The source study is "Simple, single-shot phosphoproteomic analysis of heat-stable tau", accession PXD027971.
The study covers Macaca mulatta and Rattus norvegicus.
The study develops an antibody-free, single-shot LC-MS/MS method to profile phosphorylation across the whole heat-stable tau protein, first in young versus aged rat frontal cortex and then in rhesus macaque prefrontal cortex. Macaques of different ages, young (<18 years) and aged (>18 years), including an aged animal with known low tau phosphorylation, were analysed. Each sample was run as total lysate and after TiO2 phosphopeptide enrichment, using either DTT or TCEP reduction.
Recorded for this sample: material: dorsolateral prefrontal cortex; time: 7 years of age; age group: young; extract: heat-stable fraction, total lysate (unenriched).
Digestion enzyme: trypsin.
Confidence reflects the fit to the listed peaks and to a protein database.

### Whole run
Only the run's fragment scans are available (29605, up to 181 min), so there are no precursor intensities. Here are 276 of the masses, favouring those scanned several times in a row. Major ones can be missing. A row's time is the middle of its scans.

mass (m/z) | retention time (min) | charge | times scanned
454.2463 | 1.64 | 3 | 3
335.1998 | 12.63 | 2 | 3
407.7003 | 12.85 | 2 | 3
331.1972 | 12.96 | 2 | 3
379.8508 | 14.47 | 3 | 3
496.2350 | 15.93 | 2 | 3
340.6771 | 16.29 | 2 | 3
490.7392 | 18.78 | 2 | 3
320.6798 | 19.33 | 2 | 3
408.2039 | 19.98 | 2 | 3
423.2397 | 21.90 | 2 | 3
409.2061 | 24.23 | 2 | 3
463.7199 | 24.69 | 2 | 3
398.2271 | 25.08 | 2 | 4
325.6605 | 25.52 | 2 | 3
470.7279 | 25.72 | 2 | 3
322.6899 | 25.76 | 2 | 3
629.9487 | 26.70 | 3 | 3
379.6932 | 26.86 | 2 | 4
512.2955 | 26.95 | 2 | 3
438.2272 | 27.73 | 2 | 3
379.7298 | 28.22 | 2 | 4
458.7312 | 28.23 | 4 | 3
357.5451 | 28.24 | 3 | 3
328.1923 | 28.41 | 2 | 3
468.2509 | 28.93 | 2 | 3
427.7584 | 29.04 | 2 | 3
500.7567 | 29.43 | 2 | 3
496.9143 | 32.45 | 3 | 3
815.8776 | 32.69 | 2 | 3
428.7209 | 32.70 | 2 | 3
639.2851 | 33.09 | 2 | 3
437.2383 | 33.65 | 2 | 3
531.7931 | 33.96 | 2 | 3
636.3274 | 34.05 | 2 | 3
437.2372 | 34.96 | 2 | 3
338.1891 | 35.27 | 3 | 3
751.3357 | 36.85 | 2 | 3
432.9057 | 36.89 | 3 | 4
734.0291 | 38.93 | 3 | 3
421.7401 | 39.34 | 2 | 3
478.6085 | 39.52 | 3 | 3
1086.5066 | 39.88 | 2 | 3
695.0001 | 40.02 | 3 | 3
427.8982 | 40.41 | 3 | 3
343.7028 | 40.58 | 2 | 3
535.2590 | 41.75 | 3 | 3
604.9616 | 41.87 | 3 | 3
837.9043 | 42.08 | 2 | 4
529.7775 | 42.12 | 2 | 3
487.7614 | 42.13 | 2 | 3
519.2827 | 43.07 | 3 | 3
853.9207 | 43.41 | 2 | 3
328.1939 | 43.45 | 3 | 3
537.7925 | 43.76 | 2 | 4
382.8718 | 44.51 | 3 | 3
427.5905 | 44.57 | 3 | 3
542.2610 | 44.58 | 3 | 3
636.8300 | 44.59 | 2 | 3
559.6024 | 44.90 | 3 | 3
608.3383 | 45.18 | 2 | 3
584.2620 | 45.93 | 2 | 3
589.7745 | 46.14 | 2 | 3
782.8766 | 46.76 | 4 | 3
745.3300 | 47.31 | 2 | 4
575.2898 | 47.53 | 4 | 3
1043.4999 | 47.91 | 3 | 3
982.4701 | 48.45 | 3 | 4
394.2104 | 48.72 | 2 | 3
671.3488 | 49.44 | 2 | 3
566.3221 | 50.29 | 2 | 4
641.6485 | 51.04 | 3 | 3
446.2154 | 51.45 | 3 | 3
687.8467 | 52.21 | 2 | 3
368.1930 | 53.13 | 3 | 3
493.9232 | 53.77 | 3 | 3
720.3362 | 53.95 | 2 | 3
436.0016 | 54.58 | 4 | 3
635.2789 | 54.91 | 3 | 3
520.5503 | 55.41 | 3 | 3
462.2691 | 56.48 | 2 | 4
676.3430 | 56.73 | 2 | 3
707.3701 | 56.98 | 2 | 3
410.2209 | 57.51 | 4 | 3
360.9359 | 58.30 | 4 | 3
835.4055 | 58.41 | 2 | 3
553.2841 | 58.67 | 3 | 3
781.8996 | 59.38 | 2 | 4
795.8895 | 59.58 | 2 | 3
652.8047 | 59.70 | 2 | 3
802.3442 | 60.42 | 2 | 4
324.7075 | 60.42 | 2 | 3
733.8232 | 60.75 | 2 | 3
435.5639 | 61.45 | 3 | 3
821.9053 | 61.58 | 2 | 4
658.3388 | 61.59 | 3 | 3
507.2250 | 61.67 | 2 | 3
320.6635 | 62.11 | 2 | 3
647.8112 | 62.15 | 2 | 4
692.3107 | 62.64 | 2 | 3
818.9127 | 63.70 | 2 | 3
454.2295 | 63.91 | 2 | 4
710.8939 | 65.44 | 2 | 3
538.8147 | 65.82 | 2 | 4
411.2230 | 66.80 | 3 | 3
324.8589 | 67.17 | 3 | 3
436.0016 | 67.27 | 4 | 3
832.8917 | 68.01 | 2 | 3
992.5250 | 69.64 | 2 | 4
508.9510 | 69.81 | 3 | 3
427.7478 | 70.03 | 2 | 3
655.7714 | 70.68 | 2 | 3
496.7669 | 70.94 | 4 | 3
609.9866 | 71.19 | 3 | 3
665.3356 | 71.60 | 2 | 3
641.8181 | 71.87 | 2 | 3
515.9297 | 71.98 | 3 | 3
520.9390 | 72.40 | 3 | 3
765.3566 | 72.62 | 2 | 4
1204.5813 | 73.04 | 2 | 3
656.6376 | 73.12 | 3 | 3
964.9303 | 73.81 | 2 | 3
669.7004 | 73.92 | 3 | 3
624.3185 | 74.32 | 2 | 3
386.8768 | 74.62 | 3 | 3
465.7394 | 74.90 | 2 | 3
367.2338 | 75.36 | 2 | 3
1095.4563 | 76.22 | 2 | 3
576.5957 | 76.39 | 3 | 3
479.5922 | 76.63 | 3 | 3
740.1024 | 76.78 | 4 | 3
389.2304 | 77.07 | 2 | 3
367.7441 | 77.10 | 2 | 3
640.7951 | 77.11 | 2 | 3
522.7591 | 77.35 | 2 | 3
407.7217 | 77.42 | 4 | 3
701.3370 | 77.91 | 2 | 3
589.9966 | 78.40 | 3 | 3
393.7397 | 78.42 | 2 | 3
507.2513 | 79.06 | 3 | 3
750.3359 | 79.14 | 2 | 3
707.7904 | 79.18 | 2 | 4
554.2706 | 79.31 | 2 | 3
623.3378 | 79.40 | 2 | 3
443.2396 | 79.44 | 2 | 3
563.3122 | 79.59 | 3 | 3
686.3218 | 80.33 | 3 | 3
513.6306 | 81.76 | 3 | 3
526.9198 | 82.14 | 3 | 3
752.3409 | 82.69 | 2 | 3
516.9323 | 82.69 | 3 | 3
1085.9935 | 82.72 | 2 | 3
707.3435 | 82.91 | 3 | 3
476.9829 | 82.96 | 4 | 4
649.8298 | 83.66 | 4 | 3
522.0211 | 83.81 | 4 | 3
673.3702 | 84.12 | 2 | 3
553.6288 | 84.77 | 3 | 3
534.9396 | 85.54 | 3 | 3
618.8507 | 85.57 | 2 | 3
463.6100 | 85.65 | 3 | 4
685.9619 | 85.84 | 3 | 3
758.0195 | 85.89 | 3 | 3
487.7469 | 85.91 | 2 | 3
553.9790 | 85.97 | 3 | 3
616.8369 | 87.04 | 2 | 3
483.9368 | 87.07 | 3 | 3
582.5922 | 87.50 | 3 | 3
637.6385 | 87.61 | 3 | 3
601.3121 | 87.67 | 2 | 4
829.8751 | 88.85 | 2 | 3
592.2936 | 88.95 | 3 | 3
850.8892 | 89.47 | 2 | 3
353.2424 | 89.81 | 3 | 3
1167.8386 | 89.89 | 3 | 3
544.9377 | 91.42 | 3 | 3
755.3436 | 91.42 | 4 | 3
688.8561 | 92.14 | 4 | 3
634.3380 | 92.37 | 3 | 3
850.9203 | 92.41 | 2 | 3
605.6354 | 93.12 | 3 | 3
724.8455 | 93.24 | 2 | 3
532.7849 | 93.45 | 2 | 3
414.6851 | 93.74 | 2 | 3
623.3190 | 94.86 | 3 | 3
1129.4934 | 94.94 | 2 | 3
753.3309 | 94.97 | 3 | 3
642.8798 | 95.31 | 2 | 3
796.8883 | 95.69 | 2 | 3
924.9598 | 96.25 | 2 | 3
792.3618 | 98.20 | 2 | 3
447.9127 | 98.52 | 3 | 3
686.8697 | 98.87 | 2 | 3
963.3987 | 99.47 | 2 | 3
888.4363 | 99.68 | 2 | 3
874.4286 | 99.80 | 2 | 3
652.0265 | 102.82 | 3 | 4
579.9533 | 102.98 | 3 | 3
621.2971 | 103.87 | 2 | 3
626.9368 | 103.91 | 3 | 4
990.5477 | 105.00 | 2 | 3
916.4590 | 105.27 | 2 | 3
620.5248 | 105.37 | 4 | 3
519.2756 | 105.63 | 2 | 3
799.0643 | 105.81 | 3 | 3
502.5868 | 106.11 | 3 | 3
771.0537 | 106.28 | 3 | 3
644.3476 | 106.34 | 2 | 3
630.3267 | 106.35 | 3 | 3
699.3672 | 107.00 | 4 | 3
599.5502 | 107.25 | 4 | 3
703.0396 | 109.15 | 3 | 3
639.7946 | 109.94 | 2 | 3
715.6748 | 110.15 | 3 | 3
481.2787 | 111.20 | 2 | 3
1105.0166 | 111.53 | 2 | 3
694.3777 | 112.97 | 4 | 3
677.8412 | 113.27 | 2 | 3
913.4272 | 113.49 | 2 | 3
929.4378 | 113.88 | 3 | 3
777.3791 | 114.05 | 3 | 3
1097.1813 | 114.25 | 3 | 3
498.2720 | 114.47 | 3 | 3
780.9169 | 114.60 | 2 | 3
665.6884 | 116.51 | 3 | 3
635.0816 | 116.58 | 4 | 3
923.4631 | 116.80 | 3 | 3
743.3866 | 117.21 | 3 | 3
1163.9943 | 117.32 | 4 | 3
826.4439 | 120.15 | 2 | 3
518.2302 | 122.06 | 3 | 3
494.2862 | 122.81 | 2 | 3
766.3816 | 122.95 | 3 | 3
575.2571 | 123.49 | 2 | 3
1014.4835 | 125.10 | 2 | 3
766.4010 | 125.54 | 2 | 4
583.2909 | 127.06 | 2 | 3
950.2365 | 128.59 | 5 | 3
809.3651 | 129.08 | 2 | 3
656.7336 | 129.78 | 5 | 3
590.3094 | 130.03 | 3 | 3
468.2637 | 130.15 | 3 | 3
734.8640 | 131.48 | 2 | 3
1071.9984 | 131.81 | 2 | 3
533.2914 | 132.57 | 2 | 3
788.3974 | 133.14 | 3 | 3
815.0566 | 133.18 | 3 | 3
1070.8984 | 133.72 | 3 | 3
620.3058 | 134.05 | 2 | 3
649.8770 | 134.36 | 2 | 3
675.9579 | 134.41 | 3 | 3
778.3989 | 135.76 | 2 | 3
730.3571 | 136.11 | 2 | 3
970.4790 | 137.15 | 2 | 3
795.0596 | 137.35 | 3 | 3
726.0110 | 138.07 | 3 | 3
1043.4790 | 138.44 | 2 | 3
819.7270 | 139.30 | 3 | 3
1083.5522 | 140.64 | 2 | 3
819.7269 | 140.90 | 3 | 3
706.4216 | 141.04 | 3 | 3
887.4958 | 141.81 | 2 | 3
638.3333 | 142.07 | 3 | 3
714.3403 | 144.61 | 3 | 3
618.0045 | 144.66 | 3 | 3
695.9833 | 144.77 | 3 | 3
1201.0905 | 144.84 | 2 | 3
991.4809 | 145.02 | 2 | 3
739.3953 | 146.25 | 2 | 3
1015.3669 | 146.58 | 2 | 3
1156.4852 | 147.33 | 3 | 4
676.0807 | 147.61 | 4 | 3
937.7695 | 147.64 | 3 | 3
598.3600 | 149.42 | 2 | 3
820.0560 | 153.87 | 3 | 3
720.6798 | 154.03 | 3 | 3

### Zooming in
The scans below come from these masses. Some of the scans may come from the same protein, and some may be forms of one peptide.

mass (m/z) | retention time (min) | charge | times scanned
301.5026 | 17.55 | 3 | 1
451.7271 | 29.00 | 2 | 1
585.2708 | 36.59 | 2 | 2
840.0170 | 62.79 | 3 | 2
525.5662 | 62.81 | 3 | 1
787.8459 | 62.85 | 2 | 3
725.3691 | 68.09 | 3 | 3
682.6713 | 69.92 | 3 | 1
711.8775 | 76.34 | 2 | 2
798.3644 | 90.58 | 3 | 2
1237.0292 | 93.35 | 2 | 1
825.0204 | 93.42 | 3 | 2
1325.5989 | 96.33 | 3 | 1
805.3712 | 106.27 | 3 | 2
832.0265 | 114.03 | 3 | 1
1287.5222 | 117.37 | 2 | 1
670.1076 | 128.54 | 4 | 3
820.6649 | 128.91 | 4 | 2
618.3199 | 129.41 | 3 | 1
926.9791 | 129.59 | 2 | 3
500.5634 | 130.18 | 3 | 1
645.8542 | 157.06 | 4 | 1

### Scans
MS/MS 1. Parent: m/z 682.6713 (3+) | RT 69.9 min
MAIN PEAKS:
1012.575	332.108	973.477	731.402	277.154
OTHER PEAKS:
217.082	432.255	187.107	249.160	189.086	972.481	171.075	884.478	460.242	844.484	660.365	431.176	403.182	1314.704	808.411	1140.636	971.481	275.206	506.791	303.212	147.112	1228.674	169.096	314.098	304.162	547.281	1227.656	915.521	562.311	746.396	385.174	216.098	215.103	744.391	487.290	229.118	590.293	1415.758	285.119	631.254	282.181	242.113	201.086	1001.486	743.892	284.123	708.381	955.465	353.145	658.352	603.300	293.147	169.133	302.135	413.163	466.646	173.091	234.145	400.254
Best candidate: TDDVEATSSQPALALDERK
Confidence: 99%
Ion assignments: 1012.575 = y9; 332.108 = b3; 731.402 = y6; 217.082 = b2; 432.255 = y3; 187.107 = int. DV-CO; 189.086 = a2; 844.484 = y7; 660.365 = y5; 431.176 = b4; 403.182 = a4; 1314.704 = y12; 808.411 = y15++; 1140.636 = y10; 506.791 = y9++; 303.212 = y2; 147.112 = y1; 169.096 = int. PA; 314.098 = b3-H2O; 547.281 = y4; 1227.656 = y11; 915.521 = y8; 562.311 = y10-NH3++; 216.098 = int. SQ; 215.103 = int. DV; 744.391 = y14++ isotope; 229.118 = int. VE; 631.254 = b6; 282.181 = int. PAL; 201.086 = int. EA; 743.892 = y14++; 284.123 = int. EAT-H2O; 708.381 = y13++; 302.135 = int. EAT; 413.163 = b4-H2O; 173.091 = int. AT

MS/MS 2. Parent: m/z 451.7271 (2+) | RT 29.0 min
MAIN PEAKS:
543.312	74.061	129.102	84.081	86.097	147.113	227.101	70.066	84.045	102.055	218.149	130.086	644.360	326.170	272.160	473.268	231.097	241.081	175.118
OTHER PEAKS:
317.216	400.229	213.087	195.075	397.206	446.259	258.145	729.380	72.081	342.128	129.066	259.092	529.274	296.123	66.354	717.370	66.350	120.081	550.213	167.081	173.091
Best candidate: EETPEVAK
Confidence: 99%
Ion assignments: 543.312 = y5; 74.061 = imm. T; 129.102 = y1-H2O; 84.081 = imm. K-NH3; 147.113 = y1; 227.101 = int. PE; 70.066 = imm. P; 84.045 = imm. E-H2O; 102.055 = a1; 218.149 = y2; 130.086 = y1-NH3; 644.360 = y6; 326.170 = int. PEV; 272.160 = y5++; 231.097 = a2; 241.081 = b2-H2O; 317.216 = y3; 397.206 = int. PEVA; 446.259 = y4; 72.081 = imm. V; 342.128 = b3-H2O; 259.092 = b2

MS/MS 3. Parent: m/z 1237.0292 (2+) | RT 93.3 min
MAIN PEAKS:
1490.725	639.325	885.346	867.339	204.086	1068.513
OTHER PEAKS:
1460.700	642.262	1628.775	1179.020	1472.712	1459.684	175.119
Best candidate: TAAC[+57.0215]HTSSS[+79.9663]PPIDAASAEPYGFR
Confidence: 55%
Ion assignments: 1490.725 = y14; 639.325 = y5; 885.346 = b9-H3PO4; 1068.513 = y10; 642.262 = b6; 1472.712 = y14-H2O; 175.119 = y1

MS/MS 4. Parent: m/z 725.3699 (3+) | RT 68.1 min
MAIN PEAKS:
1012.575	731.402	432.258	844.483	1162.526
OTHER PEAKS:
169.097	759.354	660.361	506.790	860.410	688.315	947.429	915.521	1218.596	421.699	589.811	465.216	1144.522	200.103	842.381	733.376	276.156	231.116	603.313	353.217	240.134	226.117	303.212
Against scan 1, this peptide measures about 128.10 Da heavier. Shared peaks include scan 1's y2, y3, y5, y6, y7, y8, y9 and y9++. Shifted by that mass: scan 1's b6 to 759.354 (b7 here).
Best candidate: KTDDVEATSSQPALALDERK
Confidence: 99%
Ion assignments: 1012.575 = y9; 731.402 = y6; 432.258 = y3; 844.483 = y7; 1162.526 = b11; 169.097 = int. PA; 759.354 = b7; 660.361 = y5; 506.790 = y9++; 860.410 = b8; 688.315 = b6; 947.429 = b9; 915.521 = y8; 421.699 = b8-H2O++; 465.216 = b9-H2O++; 1144.522 = b11-H2O; 842.381 = b8-H2O; 353.217 = int. PALA; 226.117 = int. QP; 303.212 = y2

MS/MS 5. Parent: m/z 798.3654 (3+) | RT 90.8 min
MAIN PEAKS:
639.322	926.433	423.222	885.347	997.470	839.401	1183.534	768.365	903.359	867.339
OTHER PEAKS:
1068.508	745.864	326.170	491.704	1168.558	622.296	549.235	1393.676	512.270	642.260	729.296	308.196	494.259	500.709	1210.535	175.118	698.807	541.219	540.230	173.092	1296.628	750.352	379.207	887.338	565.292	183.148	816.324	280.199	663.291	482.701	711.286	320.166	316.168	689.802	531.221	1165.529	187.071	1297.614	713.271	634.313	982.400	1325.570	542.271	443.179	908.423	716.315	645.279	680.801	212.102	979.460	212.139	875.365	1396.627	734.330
Best candidate: TAAC[+57.0215]HTSSSPPIDAASAEPYGFR
Confidence: 99%
Ion assignments: 639.322 = y5; 926.433 = y8; 423.222 = int. PPID; 885.347 = b9-H2O; 997.470 = y9; 839.401 = y7; 1183.534 = y11; 768.365 = y6; 903.359 = b9; 1068.508 = y10; 745.864 = y14++; 326.170 = int. PID; 491.704 = b10-H2O++; 622.296 = y5-NH3; 549.235 = b11++; 1393.676 = y13; 642.260 = b6; 729.296 = b7; 308.196 = int. PPI; 494.259 = int. PPIDA; 500.709 = b10++; 175.118 = y1; 698.807 = b14++; 541.219 = b5; 540.230 = b11-H2O++; 173.092 = b2; 1296.628 = y12; 750.352 = y6-H2O; 379.207 = y3; 565.292 = int. PPIDAA; 816.324 = b8; 663.291 = b13++; 711.286 = b7-H2O; 320.166 = y5++; 689.802 = b14-H2O++; 1165.529 = y11-H2O; 187.071 = int. DA; 982.400 = b10-H2O; 1325.570 = b13; 542.271 = y4; 443.179 = b9-H2O++; 908.423 = y8-H2O; 979.460 = y9-H2O; 875.365 = a9; 734.330 = b15++

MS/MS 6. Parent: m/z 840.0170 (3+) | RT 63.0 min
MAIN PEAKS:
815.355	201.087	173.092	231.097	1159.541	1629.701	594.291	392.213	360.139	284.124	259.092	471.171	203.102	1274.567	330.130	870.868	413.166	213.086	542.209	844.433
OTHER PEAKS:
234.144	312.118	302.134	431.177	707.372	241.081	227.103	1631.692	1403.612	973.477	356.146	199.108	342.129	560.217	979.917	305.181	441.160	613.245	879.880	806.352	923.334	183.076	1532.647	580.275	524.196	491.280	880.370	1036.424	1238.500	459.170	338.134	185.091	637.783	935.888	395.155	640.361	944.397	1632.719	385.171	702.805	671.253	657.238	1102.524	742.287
Best candidate: AETEEAEEPEEDGEEHICVSASK
Confidence: 99%
Ion assignments: 815.355 = y15++; 201.087 = b2; 173.092 = a2; 231.097 = int. ET; 1159.541 = y11; 1629.701 = y15; 594.291 = y6; 392.213 = y4; 360.139 = int. ETE; 284.124 = b3-H2O; 259.092 = int. EE; 471.171 = int. PEED; 203.102 = int. ET-CO; 1274.567 = y12; 330.130 = int. EEA; 870.868 = y16-H2O++; 413.166 = b4-H2O; 213.086 = int. ET-H2O; 542.209 = b5-H2O; 844.433 = y8; 234.144 = y2; 312.118 = int. EEA-H2O; 302.134 = b3; 431.177 = b4; 707.372 = y7; 241.081 = int. EE-H2O; 227.103 = int. EP; 1403.612 = y13; 973.477 = y9; 356.146 = int. EEP; 199.108 = int. EP-CO; 342.129 = int. ETE-H2O; 560.217 = b5; 979.917 = y18++; 305.181 = y3; 613.245 = b6-H2O; 879.880 = y16++; 806.352 = y15-H2O++; 183.076 = b2-H2O; 1532.647 = y14; 580.275 = y11++; 491.280 = y5; 459.170 = int. EEAE; 338.134 = int. EEP-H2O; 637.783 = y12++; 935.888 = y17-NH3++; 944.397 = y17++; 657.238 = int. PEEDGE; 1102.524 = y10; 742.287 = b7-H2O

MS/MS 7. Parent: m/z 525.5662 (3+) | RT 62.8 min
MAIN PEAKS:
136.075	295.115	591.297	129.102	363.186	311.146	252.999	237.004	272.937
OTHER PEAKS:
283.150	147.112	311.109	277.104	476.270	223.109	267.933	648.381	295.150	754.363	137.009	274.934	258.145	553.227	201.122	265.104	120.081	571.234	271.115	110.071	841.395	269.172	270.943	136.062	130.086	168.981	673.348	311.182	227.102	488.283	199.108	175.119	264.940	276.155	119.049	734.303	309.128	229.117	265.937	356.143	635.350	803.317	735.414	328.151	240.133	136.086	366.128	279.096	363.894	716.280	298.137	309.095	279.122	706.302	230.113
Best candidate: TPEEGGYSYDISEK
Confidence: 99%
Ion assignments: 136.075 = imm. Y; 591.297 = y5; 129.102 = y1-H2O; 363.186 = y3; 147.112 = y1; 476.270 = y4; 754.363 = y6; 258.145 = y2-H2O; 553.227 = b6-H2O; 571.234 = b6; 841.395 = y7; 130.086 = y1-NH3; 199.108 = b2; 276.155 = y2; 734.303 = b7; 356.143 = int. PEE; 803.317 = b8-H2O; 328.151 = b3; 366.128 = int. SYD; 716.280 = b7-H2O; 706.302 = a7

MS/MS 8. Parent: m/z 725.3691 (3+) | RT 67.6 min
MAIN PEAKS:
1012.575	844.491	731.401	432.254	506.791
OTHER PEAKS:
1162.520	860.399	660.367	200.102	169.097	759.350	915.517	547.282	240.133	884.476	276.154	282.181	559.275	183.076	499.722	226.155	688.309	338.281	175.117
The same precursor as scan 4. Shared peaks include scan 4's b11, y3, y5, y6, y7, y8, y9 and y9++.
Best candidate: KTDDVEATSSQPALALDERK
Confidence: 99%
Ion assignments: 1012.575 = y9; 844.491 = y7; 731.401 = y6; 432.254 = y3; 506.791 = y9++; 1162.520 = b11; 860.399 = b8; 660.367 = y5; 169.097 = int. PA; 759.350 = b7; 915.517 = y8; 547.282 = y4; 282.181 = int. PAL; 559.275 = b5; 688.309 = b6

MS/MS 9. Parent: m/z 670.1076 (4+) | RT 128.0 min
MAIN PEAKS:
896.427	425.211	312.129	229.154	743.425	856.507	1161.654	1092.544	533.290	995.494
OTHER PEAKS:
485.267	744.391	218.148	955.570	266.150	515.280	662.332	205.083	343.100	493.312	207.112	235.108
Best candidate: SSHLPTEVIEKPPAVPVSFEISDAK
Confidence: 90%
Ion assignments: 896.427 = y8; 425.211 = b4; 312.129 = b3; 1092.544 = y10; 533.290 = y5; 995.494 = y9; 218.148 = y2; 266.150 = int. PPA; 515.280 = y5-H2O; 662.332 = y6; 207.112 = int. SF-CO; 235.108 = int. SF

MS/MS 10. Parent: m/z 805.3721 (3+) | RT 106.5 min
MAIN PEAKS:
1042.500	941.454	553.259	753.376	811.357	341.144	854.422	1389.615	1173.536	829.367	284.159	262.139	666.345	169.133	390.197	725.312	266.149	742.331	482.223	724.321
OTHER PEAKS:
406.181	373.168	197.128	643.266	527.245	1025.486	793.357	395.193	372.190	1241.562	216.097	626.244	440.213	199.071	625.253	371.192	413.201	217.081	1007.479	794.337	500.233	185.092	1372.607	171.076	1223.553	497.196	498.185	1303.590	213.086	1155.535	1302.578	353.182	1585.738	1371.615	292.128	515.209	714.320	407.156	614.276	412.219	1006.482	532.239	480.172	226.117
Best candidate: QSSPDQVSPVSEMTSTSLYQDK
Confidence: 99%
Ion assignments: 1042.500 = y9; 941.454 = y8; 553.259 = y4; 753.376 = y6; 811.357 = b8-H2O; 341.144 = int. PDQ; 854.422 = y7; 1389.615 = y12; 1173.536 = y10; 829.367 = b8; 284.159 = int. VSP; 262.139 = y2; 666.345 = y5; 169.133 = int. PV-CO; 390.197 = y3; 725.312 = b7-NH3; 266.149 = int. VSP-H2O; 742.331 = b7; 724.321 = b7-H2O; 373.168 = y3-NH3; 197.128 = int. PV; 643.266 = b6; 527.245 = int. PDQVS; 1025.486 = b10; 372.190 = y3-H2O; 1241.562 = b12; 216.097 = b2; 626.244 = b6-NH3; 440.213 = int. PDQV; 199.071 = b2-NH3; 625.253 = b6-H2O; 371.192 = int. SPVS; 413.201 = int. PVSE; 217.081 = int. SE; 1007.479 = b10-H2O; 185.092 = int. SP; 1372.607 = b13; 1223.553 = b12-H2O; 497.196 = b5-H2O; 498.185 = b5-NH3; 1303.590 = y11 isotope; 213.086 = int. PD; 1155.535 = y10-H2O; 1302.578 = y11; 1585.738 = y14; 1371.615 = y12-H2O; 292.128 = int. YQ; 515.209 = b5; 407.156 = int. YQD; 412.219 = int. QVSP

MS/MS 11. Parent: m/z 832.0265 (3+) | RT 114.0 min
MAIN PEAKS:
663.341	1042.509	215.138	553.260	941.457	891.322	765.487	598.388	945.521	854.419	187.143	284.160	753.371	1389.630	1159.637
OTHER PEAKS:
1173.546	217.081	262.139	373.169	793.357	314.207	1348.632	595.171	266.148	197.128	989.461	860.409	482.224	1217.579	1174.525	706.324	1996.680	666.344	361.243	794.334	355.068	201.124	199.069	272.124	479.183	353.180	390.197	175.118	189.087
Against scan 10, this peptide measures about 79.96 Da heavier. Recurring here: scan 10's y4, y5, y6, y7, y8, y9, y10 and y12. Shifted by that mass: that scan's b5 to 595.171.
Best candidate: QSS[+79.9663]PDQVSPVSEMTSTSLYQDK
Confidence: 65%
Other candidates: QSSPDQVS[+79.9663]PVSEMTSTSLYQDK (prob. 25%); QS[+79.9663]SPDQVSPVSEMTSTSLYQDK (prob. 5%)
Too few site-determining ions to place the modification firmly.
Ion assignments, taking the likeliest candidate: 1042.509 = y9; 553.260 = y4; 941.457 = y8; 891.322 = b8-H2O; 854.419 = y7; 284.160 = int. VSP; 753.371 = y6; 1389.630 = y12; 1173.546 = y10; 217.081 = int. SE; 262.139 = y2; 373.169 = y3-NH3; 595.171 = b5; 266.148 = int. VSP-H2O; 197.128 = int. PV; 666.344 = y5; 201.124 = int. SL; 199.069 = b2-NH3; 390.197 = y3; 189.087 = int. TS

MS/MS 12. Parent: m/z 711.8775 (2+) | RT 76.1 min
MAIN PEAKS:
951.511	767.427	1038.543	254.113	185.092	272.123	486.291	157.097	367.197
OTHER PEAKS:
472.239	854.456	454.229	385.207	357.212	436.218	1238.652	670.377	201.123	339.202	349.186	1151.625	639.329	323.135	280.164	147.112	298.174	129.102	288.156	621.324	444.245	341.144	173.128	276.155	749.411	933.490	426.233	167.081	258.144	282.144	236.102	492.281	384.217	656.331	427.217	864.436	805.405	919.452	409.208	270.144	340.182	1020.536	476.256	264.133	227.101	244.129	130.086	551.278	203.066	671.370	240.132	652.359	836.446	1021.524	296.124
Best candidate: SPSLSPSPPSPIEK
Confidence: 50%
Other candidates: SPSLSPSPPSPLEK (prob. 50%)
These differ only by I and L, which have the same mass.
Ion assignments, taking the likeliest candidate: 951.511 = y9; 767.427 = y7; 1038.543 = y10; 254.113 = b3-H2O; 185.092 = b2; 272.123 = b3; 486.291 = y4; 157.097 = a2; 367.197 = b4-H2O; 472.239 = b5; 854.456 = y8; 454.229 = b5-H2O; 385.207 = b4; 357.212 = a4; 1238.652 = y12; 670.377 = y6; 201.123 = int. SL; 1151.625 = y11; 280.164 = int. PSL-H2O; 147.112 = y1; 298.174 = int. PSL; 129.102 = y1-H2O; 288.156 = int. SLS; 621.324 = int. PPSPIE; 444.245 = a5; 173.128 = int. SL-CO; 276.155 = y2; 749.411 = y7-H2O; 167.081 = b2-H2O; 258.144 = y2-H2O; 282.144 = int. PSP; 492.281 = int. PPSPI; 384.217 = y7++; 427.217 = int. SPIE; 919.452 = b10-H2O; 270.144 = int. SLS-H2O; 1020.536 = y10-H2O; 476.256 = y9++; 264.133 = int. PSP-H2O; 244.129 = a3; 130.086 = y1-NH3; 551.278 = b6-H2O; 652.359 = y6-H2O; 836.446 = y8-H2O; 1021.524 = y10-NH3

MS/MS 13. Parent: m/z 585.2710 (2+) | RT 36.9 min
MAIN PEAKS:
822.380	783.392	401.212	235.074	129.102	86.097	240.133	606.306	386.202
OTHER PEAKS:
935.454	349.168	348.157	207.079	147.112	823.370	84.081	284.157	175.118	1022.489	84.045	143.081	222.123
Best candidate: M[+15.9949]SISEGTVSDK
Confidence: 99%
Ion assignments: 822.380 = y8; 235.074 = b2; 129.102 = y1-H2O; 86.097 = imm. L/I; 606.306 = y6; 935.454 = y9; 349.168 = y3; 348.157 = b3; 207.079 = a2; 147.112 = y1; 84.081 = imm. K-NH3; 284.157 = b3-CH4SO; 1022.489 = y10; 84.045 = imm. E-H2O

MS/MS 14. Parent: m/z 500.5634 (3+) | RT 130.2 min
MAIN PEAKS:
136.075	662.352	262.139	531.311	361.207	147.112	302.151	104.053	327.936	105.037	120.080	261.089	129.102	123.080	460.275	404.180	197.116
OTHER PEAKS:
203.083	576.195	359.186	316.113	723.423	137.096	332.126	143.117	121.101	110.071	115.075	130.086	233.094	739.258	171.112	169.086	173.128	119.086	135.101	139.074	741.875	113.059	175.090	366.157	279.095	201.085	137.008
Best candidate: MEAEDYVMAVVDK
Confidence: 99%
Ion assignments: 136.075 = imm. Y; 662.352 = y6; 262.139 = y2; 531.311 = y5; 361.207 = y3; 147.112 = y1; 302.151 = int. VMA; 104.053 = imm. M; 261.089 = b2; 129.102 = y1-H2O; 460.275 = y4; 203.083 = int. MA; 576.195 = b5; 316.113 = int. AED; 332.126 = b3; 143.117 = int. AV-CO; 130.086 = y1-NH3; 233.094 = a2; 739.258 = b6; 171.112 = int. AV; 175.090 = int. MA-CO; 279.095 = int. DY; 201.085 = int. EA

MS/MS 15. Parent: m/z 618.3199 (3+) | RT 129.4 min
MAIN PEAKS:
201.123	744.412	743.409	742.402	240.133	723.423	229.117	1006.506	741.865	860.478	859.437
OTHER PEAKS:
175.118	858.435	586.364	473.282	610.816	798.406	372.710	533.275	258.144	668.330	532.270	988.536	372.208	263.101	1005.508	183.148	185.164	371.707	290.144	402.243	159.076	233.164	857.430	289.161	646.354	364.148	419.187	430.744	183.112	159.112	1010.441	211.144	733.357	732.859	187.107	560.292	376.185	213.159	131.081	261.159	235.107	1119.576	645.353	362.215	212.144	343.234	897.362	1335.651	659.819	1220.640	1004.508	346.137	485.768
Best candidate: ASVLFDTMQHHLALNR
Confidence: 99%
Ion assignments: 240.133 = b3-H2O; 723.423 = y6; 741.865 = y12++; 860.478 = y7; 175.118 = y1; 586.364 = y5; 473.282 = y4; 610.816 = y10++; 798.406 = y13++; 258.144 = b3; 668.330 = y11++; 988.536 = y8; 402.243 = y3; 159.076 = b2; 289.161 = y2; 364.148 = int. FDT; 430.744 = y7++; 733.357 = y12-NH3++; 732.859 = y12-H2O++; 560.292 = y9++; 131.081 = a2; 1119.576 = y9; 362.215 = y6++; 1335.651 = y11; 659.819 = y11-NH3++; 346.137 = int. FDT-H2O
Apparently also in the isolation window: DLFDPIIEDR, 2+, precursor 616.81. Ions: 229.117 = b2; 290.144 = y2; 376.185 = b3; 419.187 = y3; 532.270 = y4; 645.353 = y5; 742.402 = y6; 857.430 = y7

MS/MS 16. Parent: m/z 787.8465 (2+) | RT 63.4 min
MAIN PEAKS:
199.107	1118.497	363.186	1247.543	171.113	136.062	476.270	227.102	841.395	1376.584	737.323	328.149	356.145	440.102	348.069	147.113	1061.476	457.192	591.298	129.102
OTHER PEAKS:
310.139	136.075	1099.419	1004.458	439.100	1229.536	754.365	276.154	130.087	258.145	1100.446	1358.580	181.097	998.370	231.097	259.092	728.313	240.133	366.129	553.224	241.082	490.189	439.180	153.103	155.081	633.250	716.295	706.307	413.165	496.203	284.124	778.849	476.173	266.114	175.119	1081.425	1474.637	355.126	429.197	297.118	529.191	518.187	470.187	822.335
Same neutral mass as scan 7, at another charge. The peaks in common include scan 7's b3, y1, y2, y3, y4, y5, y6 and y7.
Best candidate: TPEEGGYSYDISEK
Confidence: 99%
Ion assignments: 199.107 = b2; 1118.497 = y10; 363.186 = y3; 1247.543 = y11; 171.113 = a2; 476.270 = y4; 227.102 = int. PE; 841.395 = y7; 1376.584 = y12; 737.323 = y13++; 328.149 = b3; 356.145 = int. PEE; 147.113 = y1; 1061.476 = y9; 457.192 = b4; 591.298 = y5; 129.102 = y1-H2O; 310.139 = b3-H2O; 136.075 = imm. Y; 1099.419 = b10; 1004.458 = y8; 1229.536 = y11-H2O; 754.365 = y6; 276.154 = y2; 130.087 = y1-NH3; 258.145 = y2-H2O; 1358.580 = y12-H2O; 181.097 = b2-H2O; 231.097 = int. EE-CO; 259.092 = int. EE; 728.313 = y13-H2O++; 366.129 = int. SYD; 553.224 = b6-H2O; 241.082 = int. EE-H2O; 439.180 = b4-H2O; 633.250 = int. PEEGGY; 716.295 = b7-H2O; 413.165 = int. PEEG; 496.203 = b5-H2O; 429.197 = a4; 529.191 = int. YSYD; 470.187 = int. PEEGG

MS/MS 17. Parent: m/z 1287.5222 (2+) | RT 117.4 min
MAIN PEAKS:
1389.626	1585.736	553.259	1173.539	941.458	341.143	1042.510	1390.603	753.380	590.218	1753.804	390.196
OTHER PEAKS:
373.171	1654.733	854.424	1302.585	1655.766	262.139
Compared with scan 10, the neutral mass is about 159.94 Da heavier. Shared peaks include scan 10's y6, y7, y8, y9, y10, y11, y12 and y14.
Best candidate: QSS[+79.9663]PDQVS[+79.9663]PVSEMTSTSLYQDK
Confidence: 75%
Other candidates: QS[+79.9663]SPDQVS[+79.9663]PVSEMTSTSLYQDK (prob. 20%)
Too few site-determining ions to place the modification firmly.
Ion assignments, taking the likeliest candidate: 1389.626 = y12; 1585.736 = y14; 553.259 = y4; 1173.539 = y10; 941.458 = y8; 341.143 = int. PDQ; 1042.510 = y9; 753.380 = y6; 1753.804 = y16-H3PO4; 390.196 = y3; 373.171 = y3-NH3; 1654.733 = y15-H3PO4; 854.424 = y7; 1302.585 = y11; 262.139 = y2

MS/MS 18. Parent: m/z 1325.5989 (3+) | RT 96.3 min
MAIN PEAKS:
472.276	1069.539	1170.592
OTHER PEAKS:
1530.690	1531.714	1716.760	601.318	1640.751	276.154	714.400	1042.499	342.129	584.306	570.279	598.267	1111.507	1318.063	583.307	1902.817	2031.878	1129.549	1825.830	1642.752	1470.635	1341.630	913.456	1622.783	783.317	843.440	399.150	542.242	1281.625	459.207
Best candidate: ETEVTKGPAESPDEGITTTEGEGECEQTPEELEPVEK
Confidence: 99%
Ion assignments: 472.276 = y4; 1069.539 = y9; 1170.592 = y10; 1530.690 = y13; 1716.760 = y15; 601.318 = y5; 1640.751 = b16; 276.154 = y2; 714.400 = y6; 1042.499 = b10; 342.129 = b3-H2O; 598.267 = int. PEELE; 1111.507 = b11-H2O; 583.307 = y5-H2O; 1902.817 = y17; 2031.878 = y18; 1129.549 = b11; 1825.830 = b18-NH3; 1470.635 = b14; 1341.630 = b13; 913.456 = b9; 843.440 = y7; 399.150 = int. PDEG; 542.242 = b5-H2O; 1281.625 = y11-NH3; 459.207 = b4

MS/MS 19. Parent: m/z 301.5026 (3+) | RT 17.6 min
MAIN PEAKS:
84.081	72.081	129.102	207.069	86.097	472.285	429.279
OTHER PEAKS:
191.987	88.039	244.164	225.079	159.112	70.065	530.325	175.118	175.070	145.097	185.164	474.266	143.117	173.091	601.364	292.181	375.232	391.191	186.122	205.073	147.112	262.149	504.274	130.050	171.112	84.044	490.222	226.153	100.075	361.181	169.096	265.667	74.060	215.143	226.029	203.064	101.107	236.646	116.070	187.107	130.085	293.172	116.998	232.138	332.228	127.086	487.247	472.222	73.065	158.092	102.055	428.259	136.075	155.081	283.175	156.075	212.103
Best candidate: DSVATGKPK
Confidence: 99%
Ion assignments: 84.081 = imm. K-NH3; 72.081 = imm. V; 129.102 = y1-H2O; 429.279 = y4; 88.039 = a1; 244.164 = y2; 70.065 = imm. P; 530.325 = y5; 175.070 = a2; 601.364 = y6; 292.181 = y6-H2O++; 147.112 = y1; 226.153 = y2-H2O; 265.667 = y5++; 74.060 = y1++; 215.143 = y4++; 203.064 = b2; 101.107 = imm. K; 130.085 = y1-NH3; 283.175 = int. GKP

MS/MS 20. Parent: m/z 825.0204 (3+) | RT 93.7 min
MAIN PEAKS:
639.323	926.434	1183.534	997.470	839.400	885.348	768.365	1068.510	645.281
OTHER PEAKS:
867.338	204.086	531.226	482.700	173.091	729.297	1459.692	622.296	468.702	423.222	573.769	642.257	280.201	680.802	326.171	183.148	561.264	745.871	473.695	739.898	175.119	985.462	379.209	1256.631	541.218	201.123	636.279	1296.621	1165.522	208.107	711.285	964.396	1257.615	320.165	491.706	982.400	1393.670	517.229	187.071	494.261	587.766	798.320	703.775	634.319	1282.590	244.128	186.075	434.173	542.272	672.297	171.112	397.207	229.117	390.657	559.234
Against scan 5, the neutral mass is about 79.97 Da heavier. The peaks in common include scan 5's y7, y8, y9, y10, y11, y12, y13 and y14++.
Best candidate: TAAC[+57.0215]HTSSS[+79.9663]PPIDAASAEPYGFR
Confidence: 70%
Other candidates: TAAC[+57.0215]HTSS[+79.9663]SPPIDAASAEPYGFR (prob. 30%)
Too few site-determining ions to place the modification firmly.
Ion assignments, taking the likeliest candidate: 639.323 = y5; 926.434 = y8; 1183.534 = y11; 997.470 = y9; 839.400 = y7; 885.348 = b9-H3PO4; 768.365 = y6; 1068.510 = y10; 173.091 = b2; 729.297 = b7; 622.296 = y5-NH3; 423.222 = int. PPID; 326.171 = int. PID; 745.871 = y14++; 175.119 = y1; 379.209 = y3; 541.218 = b5; 201.123 = int. ID-CO; 1296.621 = y12; 1165.522 = y11-H2O; 711.285 = b7-H2O; 320.165 = y5++; 491.706 = b10-H3PO4++; 982.400 = b10-H3PO4; 1393.670 = y13; 187.071 = int. DA; 494.261 = int. PPIDA; 798.320 = b8-H2O; 244.128 = b3; 542.272 = y4; 397.207 = int. PIDA; 229.117 = int. ID

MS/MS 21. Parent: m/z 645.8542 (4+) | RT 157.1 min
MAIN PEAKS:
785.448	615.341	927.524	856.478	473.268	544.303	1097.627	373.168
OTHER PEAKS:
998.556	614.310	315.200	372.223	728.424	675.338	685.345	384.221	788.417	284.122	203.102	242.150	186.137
Best candidate: ATEAVAAAVGTGAATAAVVAAAGIAATGPAK
Confidence: 90%
Ion assignments: 785.448 = y9; 615.341 = y7; 927.524 = y11; 856.478 = y10; 473.268 = y5; 544.303 = y6; 1097.627 = y13; 373.168 = b4; 998.556 = y12; 614.310 = b7; 315.200 = y3; 372.223 = y4; 728.424 = y8; 685.345 = b8; 384.221 = y9-H2O++; 284.122 = b3-H2O; 242.150 = int. AVA

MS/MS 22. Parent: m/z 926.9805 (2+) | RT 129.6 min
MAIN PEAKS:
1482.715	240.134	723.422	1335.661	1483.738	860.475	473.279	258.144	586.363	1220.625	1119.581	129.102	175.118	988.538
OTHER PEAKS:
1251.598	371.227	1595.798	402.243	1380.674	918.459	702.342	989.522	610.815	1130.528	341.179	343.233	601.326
The same neutral mass as scan 15, at another charge and at about the same time. Shared peaks include that scan's y4, y5, y6, y7, y8, y9, y10++ and y11.
Best candidate: ASVLFDTMQHHLALNR
Confidence: 99%
Ion assignments: 1482.715 = y12; 240.134 = b3-H2O; 723.422 = y6; 1335.661 = y11; 860.475 = y7; 473.279 = y4; 258.144 = b3; 586.363 = y5; 1220.625 = y10; 1119.581 = y9; 175.118 = y1; 988.538 = y8; 371.227 = b4; 1595.798 = y13; 402.243 = y3; 1380.674 = b12; 918.459 = p-NH3++; 610.815 = y10++; 1130.528 = b10; 343.233 = a4

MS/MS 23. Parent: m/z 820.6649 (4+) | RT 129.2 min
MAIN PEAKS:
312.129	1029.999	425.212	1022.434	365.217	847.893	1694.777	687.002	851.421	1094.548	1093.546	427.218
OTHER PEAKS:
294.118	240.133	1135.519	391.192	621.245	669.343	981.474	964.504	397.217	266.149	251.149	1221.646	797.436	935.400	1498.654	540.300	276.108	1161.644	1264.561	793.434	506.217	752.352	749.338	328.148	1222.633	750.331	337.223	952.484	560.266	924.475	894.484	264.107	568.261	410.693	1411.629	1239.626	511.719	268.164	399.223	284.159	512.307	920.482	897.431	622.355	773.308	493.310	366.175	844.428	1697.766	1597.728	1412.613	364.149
Relative to scan 9, the neutral mass is about 602.23 Da heavier. Shared peaks include that scan's b3 and b4. Shifted by that mass: that scan's y5 to 1135.519 (y10 here), y6 to 1264.561 (y11 here), y8 to 1498.654 (y13 here), y9 to 1597.728 (y14 here), y10 to 1694.777 (y15 here).
Best candidate: SSHLPTEVIEKPPAVPVSFEISDAKDDSER
Confidence: 99%
Ion assignments: 312.129 = b3; 1029.999 = y19++; 425.212 = b4; 1022.434 = y9; 365.217 = int. PPAV; 847.893 = y15++; 1694.777 = y15; 687.002 = y19+++; 851.421 = b8; 1094.548 = b10 isotope; 1093.546 = b10; 427.218 = int. PTEV; 294.118 = b3-H2O; 1135.519 = y10; 391.192 = y3; 621.245 = y5; 669.343 = int. PTEVIE; 981.474 = y18++; 964.504 = b9; 397.217 = a4; 266.149 = int. PPA; 251.149 = int. HL; 1221.646 = b11; 935.400 = y8; 1498.654 = y13; 540.300 = int. PTEVI; 1264.561 = y11; 793.434 = b15++; 506.217 = y4; 752.352 = b7; 749.338 = y6; 328.148 = int. PTE; 952.484 = y26+++; 560.266 = int. PVSFE; 568.261 = y10++; 410.693 = y7++; 1411.629 = y12; 511.719 = y9++; 268.164 = int. PAV; 284.159 = int. PVS; 897.431 = y16++; 844.428 = b24+++; 1597.728 = y14; 364.149 = int. SFE

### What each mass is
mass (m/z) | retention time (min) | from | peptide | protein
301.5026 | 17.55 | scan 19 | DSVATGKPK | Microtubule-associated protein 1B (G7MU92)
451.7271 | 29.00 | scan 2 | EETPEVAK | Microtubule-associated protein 1B (G7MU92)
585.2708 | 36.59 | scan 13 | M[+15.9949]SISEGTVSDK | Microtubule-associated protein 1B (G7MU92)
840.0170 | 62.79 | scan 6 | AETEEAEEPEEDGEEHICVSASK | Microtubule-associated protein 1B (G7MU92)
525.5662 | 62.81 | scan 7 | TPEEGGYSYDISEK | Microtubule-associated protein 1B (G7MU92)
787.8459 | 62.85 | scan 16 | TPEEGGYSYDISEK | Microtubule-associated protein 1B (G7MU92)
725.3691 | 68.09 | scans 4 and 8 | KTDDVEATSSQPALALDERK | Microtubule-associated protein 1B (G7MU92)
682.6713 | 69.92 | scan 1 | TDDVEATSSQPALALDERK | Microtubule-associated protein 1B (G7MU92)
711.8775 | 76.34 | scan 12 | SPSLSPSPPSPIEK (I or L uncertain) | Microtubule-associated protein 1B (G7MU92)
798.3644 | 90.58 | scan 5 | TAAC[+57.0215]HTSSSPPIDAASAEPYGFR | Microtubule-associated protein 1B (G7MU92)
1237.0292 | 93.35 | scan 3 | TAAC[+57.0215]HTSSS[+79.9663]PPIDAASAEPYGFR (uncertain) | Microtubule-associated protein 1B (G7MU92), if the peptide is right
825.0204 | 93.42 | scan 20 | TAAC[+57.0215]HTSSS[+79.9663]PPIDAASAEPYGFR (site uncertain) | Microtubule-associated protein 1B (G7MU92)
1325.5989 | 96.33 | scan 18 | ETEVTKGPAESPDEGITTTEGEGECEQTPEELEPVEK | Microtubule-associated protein 1B (G7MU92)
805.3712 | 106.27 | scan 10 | QSSPDQVSPVSEMTSTSLYQDK | Microtubule-associated protein 1B (G7MU92)
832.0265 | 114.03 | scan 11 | QSS[+79.9663]PDQVSPVSEMTSTSLYQDK (site uncertain) | Microtubule-associated protein 1B (G7MU92)
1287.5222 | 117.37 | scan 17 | QSS[+79.9663]PDQVS[+79.9663]PVSEMTSTSLYQDK (site uncertain) | Microtubule-associated protein 1B (G7MU92)
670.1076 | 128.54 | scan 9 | SSHLPTEVIEKPPAVPVSFEISDAK | Microtubule-associated protein 1B (G7MU92)
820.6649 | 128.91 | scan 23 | SSHLPTEVIEKPPAVPVSFEISDAKDDSER | Microtubule-associated protein 1B (G7MU92)
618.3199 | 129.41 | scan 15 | ASVLFDTMQHHLALNR | Microtubule-associated protein 1B (G7MU92)
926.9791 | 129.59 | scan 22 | ASVLFDTMQHHLALNR | Microtubule-associated protein 1B (G7MU92)
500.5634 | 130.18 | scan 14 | MEAEDYVMAVVDK | Microtubule-associated protein 1B (G7MU92)
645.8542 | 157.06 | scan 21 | ATEAVAAAVGTGAATAAVVAAAGIAATGPAK | Microtubule-associated protein 1B (G7MU92)

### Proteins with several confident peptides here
- Scans 1, 2, 4, 5, 6, 7, 8, 9, 10, 11, 12, 13, 14, 15, 16, 17, 18, 19, 20, 21, 22 and 23: 16 peptides of Microtubule-associated protein 1B (EGK_16567, G7MU92). These scans cover residues 563-570, 769-777, 791-821, 881-917, 946-968, 1039-1051, 1256-1269, 1345-1374, 1436-1457, 1477-1496, 1519-1529, 1811-1849 and 1949-1962 of its 2468 residues. Scan 3 may belong here too.